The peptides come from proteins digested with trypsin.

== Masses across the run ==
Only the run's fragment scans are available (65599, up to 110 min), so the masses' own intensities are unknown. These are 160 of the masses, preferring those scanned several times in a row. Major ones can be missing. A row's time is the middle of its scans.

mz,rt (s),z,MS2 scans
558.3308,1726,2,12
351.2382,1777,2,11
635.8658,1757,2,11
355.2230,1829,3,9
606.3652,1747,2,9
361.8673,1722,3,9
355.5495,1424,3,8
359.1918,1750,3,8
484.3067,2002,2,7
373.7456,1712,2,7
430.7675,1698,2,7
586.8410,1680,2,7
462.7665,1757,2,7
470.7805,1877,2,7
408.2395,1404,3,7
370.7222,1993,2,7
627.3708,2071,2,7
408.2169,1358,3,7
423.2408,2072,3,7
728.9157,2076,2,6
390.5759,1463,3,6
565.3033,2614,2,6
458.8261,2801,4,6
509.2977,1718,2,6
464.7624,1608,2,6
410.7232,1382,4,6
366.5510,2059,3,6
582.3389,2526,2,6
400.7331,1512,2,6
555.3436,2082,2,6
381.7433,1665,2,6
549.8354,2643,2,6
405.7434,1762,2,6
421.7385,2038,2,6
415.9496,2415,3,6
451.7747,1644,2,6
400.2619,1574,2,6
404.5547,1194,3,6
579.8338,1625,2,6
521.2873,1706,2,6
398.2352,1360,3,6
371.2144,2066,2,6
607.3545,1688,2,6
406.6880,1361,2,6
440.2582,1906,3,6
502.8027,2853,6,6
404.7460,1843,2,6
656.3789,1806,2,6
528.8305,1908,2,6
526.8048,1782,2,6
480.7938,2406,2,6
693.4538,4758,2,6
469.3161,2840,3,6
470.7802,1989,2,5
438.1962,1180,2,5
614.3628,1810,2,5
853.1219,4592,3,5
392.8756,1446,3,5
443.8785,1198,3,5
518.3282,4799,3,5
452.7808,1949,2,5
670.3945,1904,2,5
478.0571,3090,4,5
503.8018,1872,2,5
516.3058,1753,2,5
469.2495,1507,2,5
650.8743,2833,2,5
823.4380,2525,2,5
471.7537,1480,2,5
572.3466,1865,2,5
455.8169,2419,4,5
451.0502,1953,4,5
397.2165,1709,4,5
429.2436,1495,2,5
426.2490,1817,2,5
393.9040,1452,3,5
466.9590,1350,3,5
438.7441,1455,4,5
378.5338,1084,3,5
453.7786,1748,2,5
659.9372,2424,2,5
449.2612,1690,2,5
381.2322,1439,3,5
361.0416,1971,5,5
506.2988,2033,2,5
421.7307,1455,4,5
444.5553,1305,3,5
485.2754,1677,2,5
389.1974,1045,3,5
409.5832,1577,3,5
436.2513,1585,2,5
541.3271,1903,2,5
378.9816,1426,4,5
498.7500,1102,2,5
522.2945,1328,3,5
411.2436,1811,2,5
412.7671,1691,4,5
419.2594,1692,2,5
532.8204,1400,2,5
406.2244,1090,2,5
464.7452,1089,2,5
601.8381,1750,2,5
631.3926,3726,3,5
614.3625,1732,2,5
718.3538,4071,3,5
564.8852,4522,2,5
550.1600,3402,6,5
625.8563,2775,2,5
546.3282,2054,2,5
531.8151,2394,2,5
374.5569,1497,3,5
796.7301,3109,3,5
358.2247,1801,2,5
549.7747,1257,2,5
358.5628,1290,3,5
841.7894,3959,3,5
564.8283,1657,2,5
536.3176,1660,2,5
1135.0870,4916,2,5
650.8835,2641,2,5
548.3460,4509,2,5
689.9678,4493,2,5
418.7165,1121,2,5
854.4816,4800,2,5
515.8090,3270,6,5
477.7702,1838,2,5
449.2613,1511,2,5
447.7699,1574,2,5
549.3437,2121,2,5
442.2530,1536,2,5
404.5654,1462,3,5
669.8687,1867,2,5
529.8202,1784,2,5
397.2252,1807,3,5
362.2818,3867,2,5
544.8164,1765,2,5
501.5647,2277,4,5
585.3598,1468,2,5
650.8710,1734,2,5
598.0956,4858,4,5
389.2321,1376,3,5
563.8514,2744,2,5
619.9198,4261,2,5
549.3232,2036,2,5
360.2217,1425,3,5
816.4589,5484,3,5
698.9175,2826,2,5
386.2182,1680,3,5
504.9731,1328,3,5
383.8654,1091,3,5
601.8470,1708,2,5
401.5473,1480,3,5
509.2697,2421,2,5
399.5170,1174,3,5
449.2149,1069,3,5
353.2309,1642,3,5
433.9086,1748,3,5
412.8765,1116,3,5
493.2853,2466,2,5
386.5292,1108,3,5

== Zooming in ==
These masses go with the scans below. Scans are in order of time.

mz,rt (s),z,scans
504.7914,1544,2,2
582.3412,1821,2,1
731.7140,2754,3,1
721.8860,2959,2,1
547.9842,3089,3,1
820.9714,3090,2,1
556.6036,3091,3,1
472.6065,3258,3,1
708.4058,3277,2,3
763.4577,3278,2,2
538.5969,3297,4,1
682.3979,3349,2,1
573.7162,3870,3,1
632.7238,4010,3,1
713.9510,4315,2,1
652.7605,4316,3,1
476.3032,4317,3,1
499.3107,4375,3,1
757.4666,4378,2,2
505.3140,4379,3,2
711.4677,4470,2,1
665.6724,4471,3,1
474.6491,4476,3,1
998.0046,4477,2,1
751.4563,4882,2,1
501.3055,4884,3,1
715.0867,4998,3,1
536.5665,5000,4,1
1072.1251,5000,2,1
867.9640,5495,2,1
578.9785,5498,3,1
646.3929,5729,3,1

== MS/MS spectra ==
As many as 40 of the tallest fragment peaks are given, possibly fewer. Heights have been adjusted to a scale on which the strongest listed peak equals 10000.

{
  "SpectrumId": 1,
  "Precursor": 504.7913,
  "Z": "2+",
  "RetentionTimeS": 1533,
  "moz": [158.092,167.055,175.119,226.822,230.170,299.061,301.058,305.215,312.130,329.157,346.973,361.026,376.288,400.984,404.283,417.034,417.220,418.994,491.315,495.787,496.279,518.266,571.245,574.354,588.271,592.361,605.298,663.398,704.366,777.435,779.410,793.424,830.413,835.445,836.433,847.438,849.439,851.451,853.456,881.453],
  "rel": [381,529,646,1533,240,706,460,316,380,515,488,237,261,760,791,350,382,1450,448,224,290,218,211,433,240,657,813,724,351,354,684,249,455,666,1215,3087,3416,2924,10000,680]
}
Peptide: [+304.2071]-VSTANGR
Est. probability: 99%
Next best: nothing close
Peaks accounted for: 158.092 -> y1-NH3, 175.119 -> y1, 305.215 -> tag ion, 329.157 -> y3-NH3, 376.288 -> a1, 404.283 -> b1, 417.220 -> y4, 491.315 -> b2, 495.787 -> prec-H2O++, 496.279 -> prec-NH3++, 518.266 -> y5, 574.354 -> b3-H2O, 588.271 -> y6-NH3, 592.361 -> b3, 605.298 -> y6, 663.398 -> b4, 777.435 -> b5

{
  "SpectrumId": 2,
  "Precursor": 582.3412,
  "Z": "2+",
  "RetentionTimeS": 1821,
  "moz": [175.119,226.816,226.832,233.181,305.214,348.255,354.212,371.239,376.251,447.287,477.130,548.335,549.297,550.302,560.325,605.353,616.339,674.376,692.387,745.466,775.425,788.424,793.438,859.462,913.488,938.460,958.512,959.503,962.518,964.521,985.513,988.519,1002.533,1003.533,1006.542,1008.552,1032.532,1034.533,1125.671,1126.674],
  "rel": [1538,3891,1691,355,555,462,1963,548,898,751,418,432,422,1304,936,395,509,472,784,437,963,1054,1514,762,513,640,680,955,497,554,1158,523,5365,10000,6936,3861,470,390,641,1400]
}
Peptide: [+304.2071]-AATGSTPVR
Est. probability: 99%
Next best: nothing close
Peaks accounted for: 175.119 -> y1, 305.214 -> tag ion, 348.255 -> a1, 354.212 -> y3-NH3, 371.239 -> y3, 376.251 -> b1, 447.287 -> b2, 548.335 -> b3, 605.353 -> b4, 616.339 -> y6, 674.376 -> b5-H2O, 692.387 -> b5, 775.425 -> b6-H2O, 788.424 -> y8, 793.438 -> b6

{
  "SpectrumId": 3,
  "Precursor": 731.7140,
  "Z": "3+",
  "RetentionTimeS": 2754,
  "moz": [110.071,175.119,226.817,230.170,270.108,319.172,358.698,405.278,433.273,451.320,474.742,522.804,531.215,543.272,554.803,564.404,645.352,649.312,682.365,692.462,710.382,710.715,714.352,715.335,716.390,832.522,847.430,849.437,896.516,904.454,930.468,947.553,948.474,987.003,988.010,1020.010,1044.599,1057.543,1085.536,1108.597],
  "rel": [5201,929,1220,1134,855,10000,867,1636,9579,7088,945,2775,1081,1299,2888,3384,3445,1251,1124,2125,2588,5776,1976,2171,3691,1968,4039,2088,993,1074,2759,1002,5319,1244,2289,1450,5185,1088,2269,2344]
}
Peptide: [+304.2071]-QPDAMTHPDGM[+15.9949]QIK[+304.2071]
Est. probability: 99%
Next best: nothing close
Peaks accounted for: 110.071 -> imm. H, 270.108 -> internal-PDG, 405.278 -> a1, 433.273 -> b1, 451.320 -> y1, 522.804 -> y7-CH4SO++, 543.272 -> b7++, 554.803 -> y7++, 564.404 -> y2, 645.352 -> b3, 649.312 -> b9++, 692.462 -> y3, 710.382 -> prec-CH4SO+++, 710.715 -> prec-CH4SO+++ 13C, 716.390 -> b4, 832.522 -> y5-CH4SO, 847.430 -> b5, 896.516 -> y5, 930.468 -> b6-H2O, 947.553 -> y6-CH4SO, 948.474 -> b6, 1044.599 -> y7-CH4SO, 1057.543 -> a7, 1085.536 -> b7, 1108.597 -> y7

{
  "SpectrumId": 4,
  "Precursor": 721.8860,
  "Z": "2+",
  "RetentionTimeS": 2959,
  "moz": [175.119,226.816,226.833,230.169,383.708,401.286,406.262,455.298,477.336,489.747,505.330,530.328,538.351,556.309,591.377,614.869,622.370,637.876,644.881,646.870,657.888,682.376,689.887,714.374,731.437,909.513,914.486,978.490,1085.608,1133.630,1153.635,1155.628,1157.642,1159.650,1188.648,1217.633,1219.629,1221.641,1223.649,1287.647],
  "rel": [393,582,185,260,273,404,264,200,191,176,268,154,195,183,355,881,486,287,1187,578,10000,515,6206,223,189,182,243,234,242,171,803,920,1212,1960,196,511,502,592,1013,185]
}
Peptide: [+304.2071]-TVNM[+15.9949]M[+15.9949]ELIR
Est. probability: 90%
Next best: nothing close
Peaks accounted for: 175.119 -> y1, 401.286 -> y3, 406.262 -> b1, 477.336 -> a2, 505.330 -> b2, 530.328 -> y4, 591.377 -> a3, 689.887 -> prec-CH4SO++, 978.490 -> b6-CH4SO

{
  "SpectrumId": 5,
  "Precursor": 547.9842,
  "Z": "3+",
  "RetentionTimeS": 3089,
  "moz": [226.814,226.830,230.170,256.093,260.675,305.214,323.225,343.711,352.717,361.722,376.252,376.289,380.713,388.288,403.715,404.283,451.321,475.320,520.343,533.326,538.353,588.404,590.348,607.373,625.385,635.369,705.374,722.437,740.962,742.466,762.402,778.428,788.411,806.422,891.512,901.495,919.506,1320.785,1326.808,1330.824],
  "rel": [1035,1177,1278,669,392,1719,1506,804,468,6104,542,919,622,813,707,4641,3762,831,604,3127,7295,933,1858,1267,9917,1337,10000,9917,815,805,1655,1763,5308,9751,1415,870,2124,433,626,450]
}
Peptide: [+304.2071]-VEGDTLPSSK[+304.2071] via the M+1 peak
Est. probability: 99%
Next best: nothing close
Peaks accounted for: 260.675 -> y2-H2O++, 305.214 -> tag ion, 352.717 -> y4-H2O++, 361.722 -> y4++, 376.289 -> a1, 404.283 -> b1, 451.321 -> y1, 520.343 -> y2-H2O, 533.326 -> b2, 538.353 -> y2, 590.348 -> b3, 607.373 -> y3-H2O, 625.385 -> y3, 705.374 -> b4, 722.437 -> y4, 778.428 -> a5, 788.411 -> b5-H2O, 806.422 -> b5, 891.512 -> a6, 901.495 -> b6-H2O, 919.506 -> b6

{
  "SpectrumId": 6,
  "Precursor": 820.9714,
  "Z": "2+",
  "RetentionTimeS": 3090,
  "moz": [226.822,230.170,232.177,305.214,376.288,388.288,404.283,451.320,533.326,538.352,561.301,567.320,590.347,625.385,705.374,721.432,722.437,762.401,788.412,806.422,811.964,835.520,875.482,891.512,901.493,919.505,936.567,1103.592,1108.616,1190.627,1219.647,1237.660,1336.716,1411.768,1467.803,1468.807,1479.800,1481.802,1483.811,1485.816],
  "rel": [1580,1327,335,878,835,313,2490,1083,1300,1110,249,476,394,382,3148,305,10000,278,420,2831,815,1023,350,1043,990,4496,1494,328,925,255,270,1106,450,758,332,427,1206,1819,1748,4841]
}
Peptide: [+304.2071]-VEGDTLPSSK[+304.2071]
Est. probability: 99%
Next best: nothing close
Peaks accounted for: 305.214 -> tag ion, 376.288 -> a1, 404.283 -> b1, 451.320 -> y1, 533.326 -> b2, 538.352 -> y2, 590.347 -> b3, 625.385 -> y3, 705.374 -> b4, 722.437 -> y4, 788.412 -> b5-H2O, 806.422 -> b5, 811.964 -> prec-H2O++, 835.520 -> y5, 891.512 -> a6, 901.493 -> b6-H2O, 919.505 -> b6, 936.567 -> y6, 1103.592 -> b8, 1108.616 -> y8, 1190.627 -> b9, 1219.647 -> y9-H2O, 1237.660 -> y9

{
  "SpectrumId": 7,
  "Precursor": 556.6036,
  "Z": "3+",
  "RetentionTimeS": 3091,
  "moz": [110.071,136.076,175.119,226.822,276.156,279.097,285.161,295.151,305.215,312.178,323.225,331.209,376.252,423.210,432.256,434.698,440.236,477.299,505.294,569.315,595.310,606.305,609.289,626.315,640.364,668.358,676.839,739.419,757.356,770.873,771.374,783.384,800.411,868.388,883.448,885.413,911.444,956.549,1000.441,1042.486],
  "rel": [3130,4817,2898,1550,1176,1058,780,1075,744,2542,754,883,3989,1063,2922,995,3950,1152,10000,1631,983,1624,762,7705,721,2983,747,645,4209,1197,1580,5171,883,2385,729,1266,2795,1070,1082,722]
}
Peptide: [+304.2071]-AEYDQMWQHR
Est. probability: 99%
Next best: nothing close
Peaks accounted for: 110.071 -> imm. H, 136.076 -> imm. Y, 175.119 -> y1, 279.097 -> internal-YD, 295.151 -> y2-NH3, 305.215 -> tag ion, 312.178 -> y2, 376.252 -> b1, 423.210 -> y3-NH3, 434.698 -> y6-NH3++, 440.236 -> y3, 477.299 -> a2, 505.294 -> b2, 609.289 -> y4-NH3, 626.315 -> y4, 640.364 -> a3, 668.358 -> b3, 757.356 -> y5, 783.384 -> b4, 868.388 -> y6-NH3, 883.448 -> a5, 885.413 -> y6, 911.444 -> b5, 1000.441 -> y7, 1042.486 -> b6
Probably co-isolated: [+304.2071]-GEDLREQGYMGLHTVGR, charge 4, m/z 556.29; its peaks: 331.209 -> y3, 432.256 -> y4, 569.315 -> y5, 606.305 -> b3, 739.419 -> y7

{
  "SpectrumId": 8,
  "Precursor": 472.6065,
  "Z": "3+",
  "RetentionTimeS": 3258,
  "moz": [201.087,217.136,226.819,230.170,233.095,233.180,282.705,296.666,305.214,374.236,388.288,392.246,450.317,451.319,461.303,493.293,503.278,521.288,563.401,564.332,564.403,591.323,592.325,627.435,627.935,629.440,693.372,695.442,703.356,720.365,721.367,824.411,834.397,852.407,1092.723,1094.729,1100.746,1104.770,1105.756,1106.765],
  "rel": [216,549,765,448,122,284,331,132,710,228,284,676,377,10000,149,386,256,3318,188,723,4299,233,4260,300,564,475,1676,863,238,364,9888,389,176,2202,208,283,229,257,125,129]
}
Peptide: [+304.2071]-SEAEMLK[+304.2071]
Est. probability: 99%
Next best: nothing close
Peaks accounted for: 201.087 -> internal-EA, 282.705 -> y2++, 305.214 -> tag ion, 392.246 -> b1, 451.319 -> y1, 493.293 -> a2, 503.278 -> b2-H2O, 521.288 -> b2, 564.332 -> a3, 564.403 -> y2, 592.325 -> b3, 693.372 -> a4, 695.442 -> y3, 703.356 -> b4-H2O, 721.367 -> b4, 824.411 -> a5, 834.397 -> b5-H2O, 852.407 -> b5

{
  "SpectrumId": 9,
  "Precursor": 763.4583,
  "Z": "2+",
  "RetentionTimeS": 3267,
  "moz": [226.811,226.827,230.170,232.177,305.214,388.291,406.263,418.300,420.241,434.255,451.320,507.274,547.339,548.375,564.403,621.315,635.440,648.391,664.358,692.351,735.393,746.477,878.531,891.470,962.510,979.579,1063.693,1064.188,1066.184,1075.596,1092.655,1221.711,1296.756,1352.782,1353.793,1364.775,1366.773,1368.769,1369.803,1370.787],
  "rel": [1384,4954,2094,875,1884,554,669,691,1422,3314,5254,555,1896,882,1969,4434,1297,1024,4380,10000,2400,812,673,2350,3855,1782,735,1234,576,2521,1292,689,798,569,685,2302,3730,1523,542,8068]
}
Peptide: [+304.2071]-EITDQAIK[+304.2071]
Est. probability: 90%
Next best: nothing close
Peaks accounted for: 305.214 -> tag ion, 406.263 -> a1, 434.255 -> b1, 451.320 -> y1, 547.339 -> b2, 564.403 -> y2, 635.440 -> y3, 648.391 -> b3, 746.477 -> y4-NH3, 878.531 -> y5, 891.470 -> b5, 962.510 -> b6, 979.579 -> y6, 1075.596 -> b7, 1092.655 -> y7

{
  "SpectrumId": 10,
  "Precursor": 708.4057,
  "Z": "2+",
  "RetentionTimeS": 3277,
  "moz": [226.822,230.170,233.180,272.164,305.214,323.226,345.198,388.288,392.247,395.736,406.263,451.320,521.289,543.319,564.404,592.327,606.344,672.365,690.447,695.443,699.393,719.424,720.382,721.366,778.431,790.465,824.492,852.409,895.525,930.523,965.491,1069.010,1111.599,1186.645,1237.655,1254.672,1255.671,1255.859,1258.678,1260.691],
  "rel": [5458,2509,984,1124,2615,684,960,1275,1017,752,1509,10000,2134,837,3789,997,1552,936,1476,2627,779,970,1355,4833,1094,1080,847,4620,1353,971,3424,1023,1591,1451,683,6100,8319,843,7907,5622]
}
Same neutral mass as scan 8, in a different charge state and at about the same time. Recurring here: scan 8's b1, b2, b3, b4, b5, y1, y2 and y3.
Peptide: [+304.2071]-SEAEMLK[+304.2071]
Est. probability: 99%
Next best: nothing close
Peaks accounted for: 305.214 -> tag ion, 392.247 -> b1, 451.320 -> y1, 521.289 -> b2, 564.404 -> y2, 592.327 -> b3, 695.443 -> y3, 721.366 -> b4, 824.492 -> y4, 852.409 -> b5, 895.525 -> y5, 965.491 -> b6

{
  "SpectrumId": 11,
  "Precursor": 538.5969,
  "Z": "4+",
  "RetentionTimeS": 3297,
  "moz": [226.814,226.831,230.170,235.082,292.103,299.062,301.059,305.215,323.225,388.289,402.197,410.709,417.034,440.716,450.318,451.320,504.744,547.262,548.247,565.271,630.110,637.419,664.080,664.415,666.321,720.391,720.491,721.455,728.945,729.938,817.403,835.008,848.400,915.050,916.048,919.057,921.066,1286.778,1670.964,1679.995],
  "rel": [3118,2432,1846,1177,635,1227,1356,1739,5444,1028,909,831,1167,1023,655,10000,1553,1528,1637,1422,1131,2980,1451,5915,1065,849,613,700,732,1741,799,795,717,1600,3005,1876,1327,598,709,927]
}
Peptide: not identified

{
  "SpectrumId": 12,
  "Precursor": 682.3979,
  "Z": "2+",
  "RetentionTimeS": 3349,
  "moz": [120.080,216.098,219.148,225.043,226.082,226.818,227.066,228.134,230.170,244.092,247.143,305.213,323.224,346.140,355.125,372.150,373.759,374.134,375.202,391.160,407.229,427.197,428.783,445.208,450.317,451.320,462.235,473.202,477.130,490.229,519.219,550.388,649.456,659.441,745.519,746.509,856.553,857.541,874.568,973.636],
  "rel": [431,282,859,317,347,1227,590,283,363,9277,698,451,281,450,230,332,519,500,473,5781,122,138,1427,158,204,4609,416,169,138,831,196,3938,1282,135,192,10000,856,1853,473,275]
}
Peptide: DQFVQPVVK[+304.2071]
Est. probability: 99%
Next best: nothing close
Peaks accounted for: 120.080 -> imm. F, 216.098 -> a2, 219.148 -> internal-FV-CO, 226.082 -> b2-H2O, 227.066 -> b2-NH3, 228.134 -> internal-VQ, 244.092 -> b2, 247.143 -> internal-FV, 305.213 -> tag ion, 373.759 -> y4++, 374.134 -> b3-NH3, 375.202 -> internal-QFV, 391.160 -> b3, 451.320 -> y1, 462.235 -> a4, 473.202 -> b4-NH3, 490.229 -> b4, 550.388 -> y2, 649.456 -> y3, 746.509 -> y4, 857.541 -> y5-NH3, 874.568 -> y5, 973.636 -> y6

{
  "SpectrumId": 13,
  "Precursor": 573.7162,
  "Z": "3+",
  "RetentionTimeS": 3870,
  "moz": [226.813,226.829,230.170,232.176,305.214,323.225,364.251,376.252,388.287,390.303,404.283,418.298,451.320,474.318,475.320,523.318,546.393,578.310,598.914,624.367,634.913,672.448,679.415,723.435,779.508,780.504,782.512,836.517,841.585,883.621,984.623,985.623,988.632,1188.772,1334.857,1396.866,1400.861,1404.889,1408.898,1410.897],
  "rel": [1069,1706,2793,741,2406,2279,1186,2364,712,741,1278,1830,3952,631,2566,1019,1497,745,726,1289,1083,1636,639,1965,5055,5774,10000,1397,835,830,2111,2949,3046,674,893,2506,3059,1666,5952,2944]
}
Peptide: [+304.2071]-AFTVIK[+304.2071]K[+304.2071]
Est. probability: 99%
Next best: nothing close
Peaks accounted for: 305.214 -> tag ion, 376.252 -> b1, 451.320 -> y1, 523.318 -> b2, 598.914 -> y5++, 624.367 -> b3, 634.913 -> b6++, 672.448 -> y6++, 723.435 -> b4, 836.517 -> b5, 883.621 -> y2

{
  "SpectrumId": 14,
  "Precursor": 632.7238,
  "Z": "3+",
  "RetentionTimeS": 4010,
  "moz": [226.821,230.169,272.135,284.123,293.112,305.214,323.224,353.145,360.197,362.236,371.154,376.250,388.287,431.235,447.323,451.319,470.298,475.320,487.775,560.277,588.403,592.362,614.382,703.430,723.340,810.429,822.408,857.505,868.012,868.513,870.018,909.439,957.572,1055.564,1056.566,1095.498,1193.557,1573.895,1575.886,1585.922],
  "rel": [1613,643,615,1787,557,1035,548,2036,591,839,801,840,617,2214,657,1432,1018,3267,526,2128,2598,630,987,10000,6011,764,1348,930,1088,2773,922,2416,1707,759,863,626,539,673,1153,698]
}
Peptide: [+304.2071]-AMK[+304.2071]PFVYK[+304.2071]
Est. probability: 90%
Next best: nothing close
Peaks accounted for: 305.214 -> tag ion, 376.250 -> b1, 451.319 -> y1, 470.298 -> b3++, 592.362 -> b5++, 614.382 -> y2, 957.572 -> y5
Probably co-isolated: [+304.2071]-GLIDPGESVYEAANR, charge 3, m/z 632.33; its peaks: 360.197 -> y3, 431.235 -> y4, 475.320 -> b2, 560.277 -> y5, 588.403 -> b3, 703.430 -> b4, 723.340 -> y6, 822.408 -> y7, 857.505 -> b6, 909.439 -> y8, 1095.498 -> y10

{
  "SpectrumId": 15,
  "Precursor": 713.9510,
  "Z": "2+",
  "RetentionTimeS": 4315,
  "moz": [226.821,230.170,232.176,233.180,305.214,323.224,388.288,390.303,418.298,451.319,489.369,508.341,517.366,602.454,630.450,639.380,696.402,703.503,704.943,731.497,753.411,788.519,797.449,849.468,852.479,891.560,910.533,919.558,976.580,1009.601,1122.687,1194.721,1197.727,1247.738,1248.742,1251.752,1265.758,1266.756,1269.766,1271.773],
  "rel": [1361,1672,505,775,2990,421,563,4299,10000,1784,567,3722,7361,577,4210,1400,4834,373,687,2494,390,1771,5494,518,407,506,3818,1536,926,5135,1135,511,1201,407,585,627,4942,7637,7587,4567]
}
Peptide: [+304.2071]-IVLTGMGK[+304.2071]
Est. probability: 99%
Next best: nothing close
Peaks accounted for: 305.214 -> tag ion, 390.303 -> a1, 418.298 -> b1, 451.319 -> y1, 489.369 -> a2, 508.341 -> y2, 517.366 -> b2, 602.454 -> a3, 630.450 -> b3, 639.380 -> y3, 696.402 -> y4, 703.503 -> a4, 704.943 -> prec-H2O++, 731.497 -> b4, 788.519 -> b5, 797.449 -> y5, 891.560 -> a6, 910.533 -> y6, 919.558 -> b6, 976.580 -> b7, 1009.601 -> y7

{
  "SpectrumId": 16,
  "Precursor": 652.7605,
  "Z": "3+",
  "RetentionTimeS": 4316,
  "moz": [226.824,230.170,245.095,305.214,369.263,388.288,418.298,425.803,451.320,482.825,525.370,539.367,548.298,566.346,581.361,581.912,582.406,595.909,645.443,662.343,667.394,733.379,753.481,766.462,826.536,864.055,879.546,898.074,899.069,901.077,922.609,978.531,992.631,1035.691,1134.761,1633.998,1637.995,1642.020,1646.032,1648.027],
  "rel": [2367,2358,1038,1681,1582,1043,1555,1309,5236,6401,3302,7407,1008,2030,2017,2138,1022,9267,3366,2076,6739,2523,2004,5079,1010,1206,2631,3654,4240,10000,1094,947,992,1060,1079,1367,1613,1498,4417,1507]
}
Peptide: [+304.2071]-K[+304.2071]LNLLVTDK[+304.2071]
Est. probability: 99%
Next best: nothing close
Peaks accounted for: 305.214 -> tag ion, 369.263 -> b1++, 425.803 -> b2++, 451.320 -> y1, 482.825 -> b3++, 539.367 -> b4++, 566.346 -> y2, 595.909 -> b5++, 645.443 -> b6++, 667.394 -> y3, 753.481 -> b8++, 766.462 -> y4, 879.546 -> y5, 992.631 -> y6

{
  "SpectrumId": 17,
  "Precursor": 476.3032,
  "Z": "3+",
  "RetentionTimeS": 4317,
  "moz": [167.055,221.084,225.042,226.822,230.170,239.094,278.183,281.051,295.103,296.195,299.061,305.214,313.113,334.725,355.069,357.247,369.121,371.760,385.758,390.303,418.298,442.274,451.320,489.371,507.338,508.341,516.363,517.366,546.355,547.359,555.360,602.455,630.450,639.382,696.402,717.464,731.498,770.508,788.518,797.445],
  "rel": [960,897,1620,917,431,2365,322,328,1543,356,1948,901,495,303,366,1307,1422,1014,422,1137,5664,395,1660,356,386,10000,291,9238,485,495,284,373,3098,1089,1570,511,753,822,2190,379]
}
Same neutral mass as scan 15, in a different charge state and at about the same time. The peaks in common include scan 15's b3, b4, b5, y1, y2, y3, y4 and y5.
Peptide: [+304.2071]-IVLTGMGK[+304.2071]
Est. probability: 99%
Next best: nothing close
Peaks accounted for: 305.214 -> tag ion, 390.303 -> a1, 418.298 -> b1, 451.320 -> y1, 489.371 -> a2, 508.341 -> y2, 517.366 -> b2, 602.455 -> a3, 630.450 -> b3, 639.382 -> y3, 696.402 -> y4, 731.498 -> b4, 770.508 -> b5-H2O, 788.518 -> b5, 797.445 -> y5

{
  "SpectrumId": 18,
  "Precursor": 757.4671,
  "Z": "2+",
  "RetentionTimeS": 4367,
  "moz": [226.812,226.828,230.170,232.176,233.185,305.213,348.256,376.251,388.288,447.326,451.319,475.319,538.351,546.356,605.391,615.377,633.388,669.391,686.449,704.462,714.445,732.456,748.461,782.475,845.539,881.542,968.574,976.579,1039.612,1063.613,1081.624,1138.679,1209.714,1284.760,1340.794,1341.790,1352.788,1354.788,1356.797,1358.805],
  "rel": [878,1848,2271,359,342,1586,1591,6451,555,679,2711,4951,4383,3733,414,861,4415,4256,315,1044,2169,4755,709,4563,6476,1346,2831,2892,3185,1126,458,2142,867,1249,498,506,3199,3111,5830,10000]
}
Peptide: [+304.2071]-AVASVLMSK[+304.2071]
Est. probability: 99%
Next best: nothing close
Peaks accounted for: 305.213 -> tag ion, 348.256 -> a1, 376.251 -> b1, 447.326 -> a2, 451.319 -> y1, 475.319 -> b2, 538.351 -> y2, 546.356 -> b3, 605.391 -> a4, 615.377 -> b4-H2O, 633.388 -> b4, 669.391 -> y3, 704.462 -> a5, 714.445 -> b5-H2O, 732.456 -> b5, 748.461 -> prec-H2O++, 782.475 -> y4, 845.539 -> b6, 881.542 -> y5, 968.574 -> y6, 976.579 -> b7, 1039.612 -> y7, 1063.613 -> b8, 1138.679 -> y8

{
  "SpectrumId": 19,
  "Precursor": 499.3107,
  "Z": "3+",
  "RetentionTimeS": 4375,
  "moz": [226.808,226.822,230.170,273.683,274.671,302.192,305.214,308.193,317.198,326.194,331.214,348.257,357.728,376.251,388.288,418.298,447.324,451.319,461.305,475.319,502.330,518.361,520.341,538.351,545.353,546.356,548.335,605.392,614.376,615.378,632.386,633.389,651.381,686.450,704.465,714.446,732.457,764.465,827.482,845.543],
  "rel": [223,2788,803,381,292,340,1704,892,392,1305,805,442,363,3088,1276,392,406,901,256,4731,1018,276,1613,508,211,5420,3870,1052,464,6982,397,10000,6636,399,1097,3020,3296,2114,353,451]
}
Against scan 18, this peptide measures about 18.01 Da lighter. The peaks in common include scan 18's b1, b2, b3, b4, b5, b6 and y1. Moved by the same mass: scan 18's y2 to 520.341, y3 to 651.381, y4 to 764.465.
Peptide: [+304.2071]-AVASVLMS[-18.0106]K[+304.2071]
Est. probability: 90%
Next best: nothing close
Peaks accounted for: 305.214 -> tag ion, 326.194 -> y3++, 348.257 -> a1, 376.251 -> b1, 447.324 -> a2, 451.319 -> y1, 475.319 -> b2, 502.330 -> y2-H2O, 518.361 -> a3, 520.341 -> y2, 546.356 -> b3, 605.392 -> a4, 615.378 -> b4-H2O, 633.389 -> b4, 651.381 -> y3, 704.465 -> a5, 714.446 -> b5-H2O, 732.457 -> b5, 764.465 -> y4, 845.543 -> b6

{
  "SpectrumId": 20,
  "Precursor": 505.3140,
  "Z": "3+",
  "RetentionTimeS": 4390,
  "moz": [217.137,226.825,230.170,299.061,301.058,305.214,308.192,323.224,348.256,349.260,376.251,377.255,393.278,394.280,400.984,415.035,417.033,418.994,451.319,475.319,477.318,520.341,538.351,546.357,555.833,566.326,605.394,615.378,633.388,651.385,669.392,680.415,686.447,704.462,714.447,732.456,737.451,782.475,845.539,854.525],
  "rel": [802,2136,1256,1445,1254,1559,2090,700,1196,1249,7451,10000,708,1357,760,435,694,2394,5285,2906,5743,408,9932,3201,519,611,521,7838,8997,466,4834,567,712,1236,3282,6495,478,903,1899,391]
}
The same neutral mass as scan 18, in a different charge state and at about the same time. The peaks in common include that scan's b3, b4, b5, b6, y1, y2, y3 and y4.
Peptide: [+304.2071]-AVASVLMSK[+304.2071]
Est. probability: 99%
Next best: nothing close
Peaks accounted for: 305.214 -> tag ion, 348.256 -> a1, 376.251 -> b1, 451.319 -> y1, 475.319 -> b2, 520.341 -> y2-H2O, 538.351 -> y2, 546.357 -> b3, 605.394 -> a4, 615.378 -> b4-H2O, 633.388 -> b4, 651.385 -> y3-H2O, 669.392 -> y3, 704.462 -> a5, 714.447 -> b5-H2O, 732.456 -> b5, 782.475 -> y4, 845.539 -> b6

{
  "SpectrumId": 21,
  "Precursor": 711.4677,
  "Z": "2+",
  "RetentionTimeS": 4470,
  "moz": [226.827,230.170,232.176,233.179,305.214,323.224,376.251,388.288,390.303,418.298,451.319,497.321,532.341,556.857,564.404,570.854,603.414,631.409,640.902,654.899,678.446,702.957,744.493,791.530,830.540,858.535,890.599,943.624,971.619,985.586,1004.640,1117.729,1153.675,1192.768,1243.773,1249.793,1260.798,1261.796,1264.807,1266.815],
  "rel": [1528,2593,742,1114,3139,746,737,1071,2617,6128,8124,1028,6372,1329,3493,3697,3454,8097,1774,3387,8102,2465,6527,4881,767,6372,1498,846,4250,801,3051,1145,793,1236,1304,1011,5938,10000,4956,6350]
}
Peptide: [+304.2071]-LNVINIK[+304.2071]
Est. probability: 99%
Next best: nothing close
Peaks accounted for: 305.214 -> tag ion, 390.303 -> a1, 418.298 -> b1, 451.319 -> y1, 532.341 -> b2, 564.404 -> y2, 603.414 -> a3, 631.409 -> b3, 678.446 -> y3, 702.957 -> prec-NH3++, 744.493 -> b4, 791.530 -> y4, 830.540 -> a5, 858.535 -> b5, 890.599 -> y5, 943.624 -> a6, 971.619 -> b6, 1004.640 -> y6

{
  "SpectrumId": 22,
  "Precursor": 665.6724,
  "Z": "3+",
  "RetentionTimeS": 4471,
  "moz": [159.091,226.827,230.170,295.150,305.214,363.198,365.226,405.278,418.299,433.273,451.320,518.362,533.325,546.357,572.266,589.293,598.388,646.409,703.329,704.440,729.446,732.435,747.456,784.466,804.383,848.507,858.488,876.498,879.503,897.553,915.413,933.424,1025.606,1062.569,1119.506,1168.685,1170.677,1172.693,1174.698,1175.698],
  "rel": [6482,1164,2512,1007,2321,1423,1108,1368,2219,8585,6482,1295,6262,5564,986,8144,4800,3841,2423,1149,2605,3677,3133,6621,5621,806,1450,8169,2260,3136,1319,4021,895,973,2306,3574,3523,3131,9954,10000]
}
Peptide: [+304.2071]-IDLTEWETNPESTR
Est. probability: 99%
Next best: nothing close
Peaks accounted for: 159.091 -> imm. W, 295.150 -> y5++, 305.214 -> tag ion, 363.198 -> y3, 418.299 -> b1, 533.325 -> b2, 572.266 -> y5-NH3, 589.293 -> y5, 646.409 -> b3, 703.329 -> y6, 729.446 -> b4-H2O, 747.456 -> b4, 804.383 -> y7, 848.507 -> a5, 858.488 -> b5-H2O, 876.498 -> b5, 915.413 -> y8-H2O, 933.424 -> y8, 1062.569 -> b6, 1119.506 -> y9

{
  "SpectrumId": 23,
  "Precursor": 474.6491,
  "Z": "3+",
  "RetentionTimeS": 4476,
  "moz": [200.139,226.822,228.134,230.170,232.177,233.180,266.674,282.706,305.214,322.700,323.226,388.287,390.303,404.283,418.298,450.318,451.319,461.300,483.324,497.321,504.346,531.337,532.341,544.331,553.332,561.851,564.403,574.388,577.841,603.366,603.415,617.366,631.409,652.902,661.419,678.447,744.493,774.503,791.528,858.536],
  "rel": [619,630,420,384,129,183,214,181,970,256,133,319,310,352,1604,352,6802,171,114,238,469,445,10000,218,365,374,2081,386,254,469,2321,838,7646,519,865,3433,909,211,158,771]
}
The same neutral mass as scan 21, in a different charge state and at about the same time. Shared peaks include that scan's b2, b3, b4, b5, y1, y2, y3 and y4.
Peptide: [+304.2071]-LNVINIK[+304.2071]
Est. probability: 99%
Next best: nothing close
Peaks accounted for: 200.139 -> internal-IN-CO, 228.134 -> internal-IN, 282.706 -> y2++, 305.214 -> tag ion, 390.303 -> a1, 418.298 -> b1, 451.319 -> y1, 504.346 -> a2, 532.341 -> b2, 564.403 -> y2, 603.415 -> a3, 631.409 -> b3, 661.419 -> y3-NH3, 678.447 -> y3, 744.493 -> b4, 774.503 -> y4-NH3, 791.528 -> y4, 858.536 -> b5

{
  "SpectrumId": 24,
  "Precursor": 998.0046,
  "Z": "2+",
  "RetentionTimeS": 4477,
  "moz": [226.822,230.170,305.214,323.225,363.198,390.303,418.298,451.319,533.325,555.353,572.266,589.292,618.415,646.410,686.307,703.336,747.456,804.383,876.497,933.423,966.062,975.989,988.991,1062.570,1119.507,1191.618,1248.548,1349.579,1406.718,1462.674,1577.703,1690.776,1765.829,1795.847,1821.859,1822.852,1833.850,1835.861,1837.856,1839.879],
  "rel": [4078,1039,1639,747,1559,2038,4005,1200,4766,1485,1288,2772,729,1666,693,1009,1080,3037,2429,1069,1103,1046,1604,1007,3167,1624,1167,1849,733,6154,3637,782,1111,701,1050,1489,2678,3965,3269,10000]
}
Same neutral mass as scan 22, in a different charge state and at about the same time. Shared peaks include scan 22's b5, b6, y3, y5, y6, y7, y8 and y9.
Peptide: [+304.2071]-IDLTEWETNPESTR
Est. probability: 99%
Next best: nothing close
Peaks accounted for: 305.214 -> tag ion, 363.198 -> y3, 390.303 -> a1, 418.298 -> b1, 533.325 -> b2, 572.266 -> y5-NH3, 589.292 -> y5, 618.415 -> a3, 646.410 -> b3, 686.307 -> y6-NH3, 703.336 -> y6, 747.456 -> b4, 804.383 -> y7, 876.497 -> b5, 933.423 -> y8, 988.991 -> prec-H2O++, 1062.570 -> b6, 1119.507 -> y9, 1191.618 -> b7, 1248.548 -> y10, 1406.718 -> b9, 1462.674 -> y12, 1577.703 -> y13

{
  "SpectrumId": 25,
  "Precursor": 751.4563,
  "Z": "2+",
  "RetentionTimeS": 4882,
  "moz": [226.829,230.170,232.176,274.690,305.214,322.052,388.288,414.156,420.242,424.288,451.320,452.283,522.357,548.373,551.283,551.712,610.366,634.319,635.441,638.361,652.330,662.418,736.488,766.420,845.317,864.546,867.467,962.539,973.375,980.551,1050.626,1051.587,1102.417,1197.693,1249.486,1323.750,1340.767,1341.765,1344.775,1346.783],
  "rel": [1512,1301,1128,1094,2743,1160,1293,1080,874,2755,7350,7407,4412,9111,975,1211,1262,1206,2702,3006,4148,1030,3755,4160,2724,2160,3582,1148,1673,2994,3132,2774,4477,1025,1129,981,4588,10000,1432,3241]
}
Peptide: [+304.2071]-FWQTLAK[+304.2071]
Est. probability: 99%
Next best: nothing close
Peaks accounted for: 305.214 -> tag ion, 424.288 -> a1, 451.320 -> y1, 452.283 -> b1, 522.357 -> y2, 610.366 -> a2, 635.441 -> y3, 638.361 -> b2, 736.488 -> y4, 766.420 -> b3, 864.546 -> y5, 867.467 -> b4, 962.539 -> b5-H2O, 980.551 -> b5, 1050.626 -> y6, 1051.587 -> b6

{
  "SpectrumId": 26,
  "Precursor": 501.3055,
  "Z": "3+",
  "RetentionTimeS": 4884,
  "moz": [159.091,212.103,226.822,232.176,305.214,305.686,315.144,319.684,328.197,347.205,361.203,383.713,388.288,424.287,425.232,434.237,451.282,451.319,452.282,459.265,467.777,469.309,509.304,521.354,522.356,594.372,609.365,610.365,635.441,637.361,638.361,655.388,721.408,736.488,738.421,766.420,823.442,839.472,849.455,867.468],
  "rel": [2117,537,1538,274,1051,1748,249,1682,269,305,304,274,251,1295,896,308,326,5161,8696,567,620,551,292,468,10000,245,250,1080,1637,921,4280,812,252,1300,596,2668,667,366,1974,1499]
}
Same neutral mass as scan 25, at another charge and at about the same time. The peaks in common include that scan's b1, b2, b3, b4, y1, y2, y3 and y4.
Peptide: [+304.2071]-FWQTLAK[+304.2071]
Est. probability: 99%
Next best: nothing close
Peaks accounted for: 159.091 -> imm. W, 305.214 -> tag ion, 315.144 -> internal-WQ, 424.287 -> a1, 451.319 -> y1, 452.282 -> b1, 522.356 -> y2, 610.365 -> a2, 635.441 -> y3, 638.361 -> b2, 736.488 -> y4, 738.421 -> a3, 766.420 -> b3, 839.472 -> a4, 849.455 -> b4-H2O, 867.468 -> b4

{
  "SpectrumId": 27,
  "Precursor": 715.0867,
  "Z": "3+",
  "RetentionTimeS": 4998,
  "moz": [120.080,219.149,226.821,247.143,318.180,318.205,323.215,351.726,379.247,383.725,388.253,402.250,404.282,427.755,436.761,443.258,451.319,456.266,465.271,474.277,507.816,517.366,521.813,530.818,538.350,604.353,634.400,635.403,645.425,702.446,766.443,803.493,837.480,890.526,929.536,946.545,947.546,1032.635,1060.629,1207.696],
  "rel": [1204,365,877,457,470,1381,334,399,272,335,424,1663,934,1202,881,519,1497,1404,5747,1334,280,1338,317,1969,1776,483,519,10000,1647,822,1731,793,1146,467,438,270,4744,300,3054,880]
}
Peptide: [+304.2071]-VIQGTSGLFVAMPSK[+304.2071]
Est. probability: 99%
Next best: nothing close
Peaks accounted for: 120.080 -> imm. F, 219.149 -> internal-FV-CO, 247.143 -> internal-FV, 318.180 -> internal-GLF, 318.205 -> y3++, 383.725 -> y4++, 404.282 -> b1, 451.319 -> y1, 517.366 -> b2, 538.350 -> y2, 635.403 -> y3, 645.425 -> b3, 702.446 -> b4, 766.443 -> y4, 803.493 -> b5, 837.480 -> y5, 890.526 -> b6, 929.536 -> b7-H2O, 947.546 -> b7, 1032.635 -> a8, 1060.629 -> b8, 1207.696 -> b9

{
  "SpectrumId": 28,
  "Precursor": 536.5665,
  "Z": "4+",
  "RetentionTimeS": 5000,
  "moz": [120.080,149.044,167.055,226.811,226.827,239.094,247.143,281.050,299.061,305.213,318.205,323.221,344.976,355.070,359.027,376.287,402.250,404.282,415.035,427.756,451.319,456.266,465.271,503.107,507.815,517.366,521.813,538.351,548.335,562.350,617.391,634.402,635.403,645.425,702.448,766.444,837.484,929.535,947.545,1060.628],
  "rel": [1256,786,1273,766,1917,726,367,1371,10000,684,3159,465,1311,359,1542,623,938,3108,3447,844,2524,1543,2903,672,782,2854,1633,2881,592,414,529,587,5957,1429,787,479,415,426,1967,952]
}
Same neutral mass as scan 27, in a different charge state and at about the same time. The peaks in common include scan 27's b7, b8, y1, y2, y3, y3++, y4 and y5.
Peptide: [+304.2071]-VIQGTSGLFVAMPSK[+304.2071]
Est. probability: 99%
Next best: nothing close
Peaks accounted for: 120.080 -> imm. F, 247.143 -> internal-FV, 305.213 -> tag ion, 318.205 -> y3++, 376.287 -> a1, 404.282 -> b1, 451.319 -> y1, 517.366 -> b2, 538.351 -> y2, 617.391 -> y3-H2O, 635.403 -> y3, 645.425 -> b3, 702.448 -> b4, 766.444 -> y4, 837.484 -> y5, 929.535 -> b7-H2O, 947.545 -> b7, 1060.628 -> b8

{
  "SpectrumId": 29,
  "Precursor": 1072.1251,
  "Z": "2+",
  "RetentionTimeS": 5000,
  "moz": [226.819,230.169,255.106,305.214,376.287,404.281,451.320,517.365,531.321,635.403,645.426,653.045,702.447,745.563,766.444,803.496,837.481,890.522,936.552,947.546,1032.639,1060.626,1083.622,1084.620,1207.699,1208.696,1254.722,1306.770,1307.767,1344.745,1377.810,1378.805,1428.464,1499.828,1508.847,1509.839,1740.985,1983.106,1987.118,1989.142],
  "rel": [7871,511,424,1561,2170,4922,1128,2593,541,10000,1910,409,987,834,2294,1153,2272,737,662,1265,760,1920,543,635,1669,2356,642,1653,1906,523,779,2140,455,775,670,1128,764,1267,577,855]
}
The same neutral mass as scan 28, in a different charge state and at about the same time. The peaks in common include that scan's b3, b4, b7, b8, y1, y3, y4 and y5.
Peptide: [+304.2071]-VIQGTSGLFVAMPSK[+304.2071]
Est. probability: 99%
Next best: nothing close
Peaks accounted for: 305.214 -> tag ion, 376.287 -> a1, 404.281 -> b1, 451.320 -> y1, 517.365 -> b2, 635.403 -> y3, 645.426 -> b3, 702.447 -> b4, 766.444 -> y4, 803.496 -> b5, 837.481 -> y5, 890.522 -> b6, 936.552 -> y6, 947.546 -> b7, 1032.639 -> a8, 1060.626 -> b8, 1083.622 -> y7, 1084.620 -> y7 13C, 1207.699 -> b9, 1208.696 -> b9 13C, 1306.770 -> b10, 1307.767 -> b10 13C, 1377.810 -> b11, 1508.847 -> b12, 1509.839 -> b12 13C

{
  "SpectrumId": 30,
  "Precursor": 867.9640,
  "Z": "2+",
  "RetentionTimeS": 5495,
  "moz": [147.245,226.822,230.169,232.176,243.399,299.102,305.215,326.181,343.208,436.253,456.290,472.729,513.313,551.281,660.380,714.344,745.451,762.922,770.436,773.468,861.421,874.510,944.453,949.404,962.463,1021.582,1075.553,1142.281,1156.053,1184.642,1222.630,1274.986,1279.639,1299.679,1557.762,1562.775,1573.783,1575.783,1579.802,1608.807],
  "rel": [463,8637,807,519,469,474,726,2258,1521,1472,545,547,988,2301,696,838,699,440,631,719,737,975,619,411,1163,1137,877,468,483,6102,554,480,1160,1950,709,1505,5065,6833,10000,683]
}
Peptide: [+304.2071]-MDYFTLFGLPAR
Est. probability: 99%
Next best: nothing close
Peaks accounted for: 305.215 -> tag ion, 326.181 -> y3-NH3, 343.208 -> y3, 436.253 -> b1, 456.290 -> y4, 513.313 -> y5, 551.281 -> b2, 660.380 -> y6, 714.344 -> b3, 773.468 -> y7, 861.421 -> b4, 874.510 -> y8, 944.453 -> b5-H2O, 962.463 -> b5, 1021.582 -> y9, 1075.553 -> b6, 1184.642 -> y10, 1222.630 -> b7, 1279.639 -> b8, 1299.679 -> y11

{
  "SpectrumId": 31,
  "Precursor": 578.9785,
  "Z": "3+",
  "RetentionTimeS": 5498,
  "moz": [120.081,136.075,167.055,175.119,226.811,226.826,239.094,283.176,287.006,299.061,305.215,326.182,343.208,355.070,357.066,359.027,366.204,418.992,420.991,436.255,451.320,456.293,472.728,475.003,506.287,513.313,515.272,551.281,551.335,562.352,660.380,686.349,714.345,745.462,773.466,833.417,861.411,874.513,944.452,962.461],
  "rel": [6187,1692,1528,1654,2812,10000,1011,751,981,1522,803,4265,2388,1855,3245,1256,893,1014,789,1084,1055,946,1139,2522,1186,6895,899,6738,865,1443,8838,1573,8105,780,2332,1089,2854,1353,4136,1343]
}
Same neutral mass as scan 30, in a different charge state and at about the same time. Shared peaks include that scan's b4, b5, y3, y4, y5, y6, y7 and y8.
Peptide: [+304.2071]-MDYFTLFGLPAR
Est. probability: 99%
Next best: nothing close
Peaks accounted for: 120.081 -> imm. F, 136.075 -> imm. Y, 175.119 -> y1, 305.215 -> tag ion, 326.182 -> y3-NH3, 343.208 -> y3, 436.255 -> b1, 456.293 -> y4, 513.313 -> y5, 551.281 -> b2, 660.380 -> y6, 686.349 -> a3, 714.345 -> b3, 773.466 -> y7, 833.417 -> a4, 861.411 -> b4, 874.513 -> y8, 944.452 -> b5-H2O, 962.461 -> b5

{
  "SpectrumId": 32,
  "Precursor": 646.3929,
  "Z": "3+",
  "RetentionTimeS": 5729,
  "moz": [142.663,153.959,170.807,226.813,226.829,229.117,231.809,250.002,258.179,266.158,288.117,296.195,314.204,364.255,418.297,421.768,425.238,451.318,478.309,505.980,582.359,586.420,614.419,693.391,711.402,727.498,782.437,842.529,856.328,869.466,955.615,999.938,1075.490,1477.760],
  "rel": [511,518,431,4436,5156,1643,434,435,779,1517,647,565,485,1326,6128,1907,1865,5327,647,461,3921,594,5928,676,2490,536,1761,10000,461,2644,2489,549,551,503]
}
Peptide: [+304.2071]-LPVLDLISAEMK[+304.2071]
Est. probability: 99%
Next best: nothing close
Peaks accounted for: 229.117 -> internal-LD, 288.117 -> internal-SAE, 296.195 -> internal-LIS-H2O, 314.204 -> internal-LIS, 418.297 -> b1, 425.238 -> internal-PVLD, 451.318 -> y1, 582.359 -> y2, 586.420 -> a3, 614.419 -> b3, 693.391 -> y3-H2O, 711.402 -> y3, 727.498 -> b4, 782.437 -> y4, 842.529 -> b5, 869.466 -> y5, 955.615 -> b6

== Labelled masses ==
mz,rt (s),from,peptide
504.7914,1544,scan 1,[+304.2071]-VSTANGR
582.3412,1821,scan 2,[+304.2071]-AATGSTPVR
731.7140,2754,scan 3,[+304.2071]-QPDAMTHPDGM[+15.9949]QIK[+304.2071]
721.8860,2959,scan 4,[+304.2071]-TVNM[+15.9949]M[+15.9949]ELIR
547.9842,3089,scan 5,[+304.2071]-VEGDTLPSSK[+304.2071] via the M+1 peak
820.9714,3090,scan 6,[+304.2071]-VEGDTLPSSK[+304.2071]
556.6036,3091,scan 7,[+304.2071]-AEYDQMWQHR
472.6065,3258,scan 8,[+304.2071]-SEAEMLK[+304.2071]
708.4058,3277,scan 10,[+304.2071]-SEAEMLK[+304.2071]
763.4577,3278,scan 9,[+304.2071]-EITDQAIK[+304.2071]
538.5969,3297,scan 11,unknown
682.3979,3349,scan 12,DQFVQPVVK[+304.2071]
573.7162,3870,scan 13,[+304.2071]-AFTVIK[+304.2071]K[+304.2071]
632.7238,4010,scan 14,[+304.2071]-AMK[+304.2071]PFVYK[+304.2071]
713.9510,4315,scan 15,[+304.2071]-IVLTGMGK[+304.2071]
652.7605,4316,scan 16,[+304.2071]-K[+304.2071]LNLLVTDK[+304.2071]
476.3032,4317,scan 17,[+304.2071]-IVLTGMGK[+304.2071]
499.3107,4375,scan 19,[+304.2071]-AVASVLMS[-18.0106]K[+304.2071]
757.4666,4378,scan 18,[+304.2071]-AVASVLMSK[+304.2071]
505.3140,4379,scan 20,[+304.2071]-AVASVLMSK[+304.2071]
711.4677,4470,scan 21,[+304.2071]-LNVINIK[+304.2071]
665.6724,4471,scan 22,[+304.2071]-IDLTEWETNPESTR
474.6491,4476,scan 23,[+304.2071]-LNVINIK[+304.2071]
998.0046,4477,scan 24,[+304.2071]-IDLTEWETNPESTR
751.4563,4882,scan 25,[+304.2071]-FWQTLAK[+304.2071]
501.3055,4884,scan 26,[+304.2071]-FWQTLAK[+304.2071]
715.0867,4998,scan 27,[+304.2071]-VIQGTSGLFVAMPSK[+304.2071]
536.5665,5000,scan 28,[+304.2071]-VIQGTSGLFVAMPSK[+304.2071]
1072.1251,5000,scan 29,[+304.2071]-VIQGTSGLFVAMPSK[+304.2071]
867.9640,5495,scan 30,[+304.2071]-MDYFTLFGLPAR
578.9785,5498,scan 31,[+304.2071]-MDYFTLFGLPAR
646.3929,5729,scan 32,[+304.2071]-LPVLDLISAEMK[+304.2071]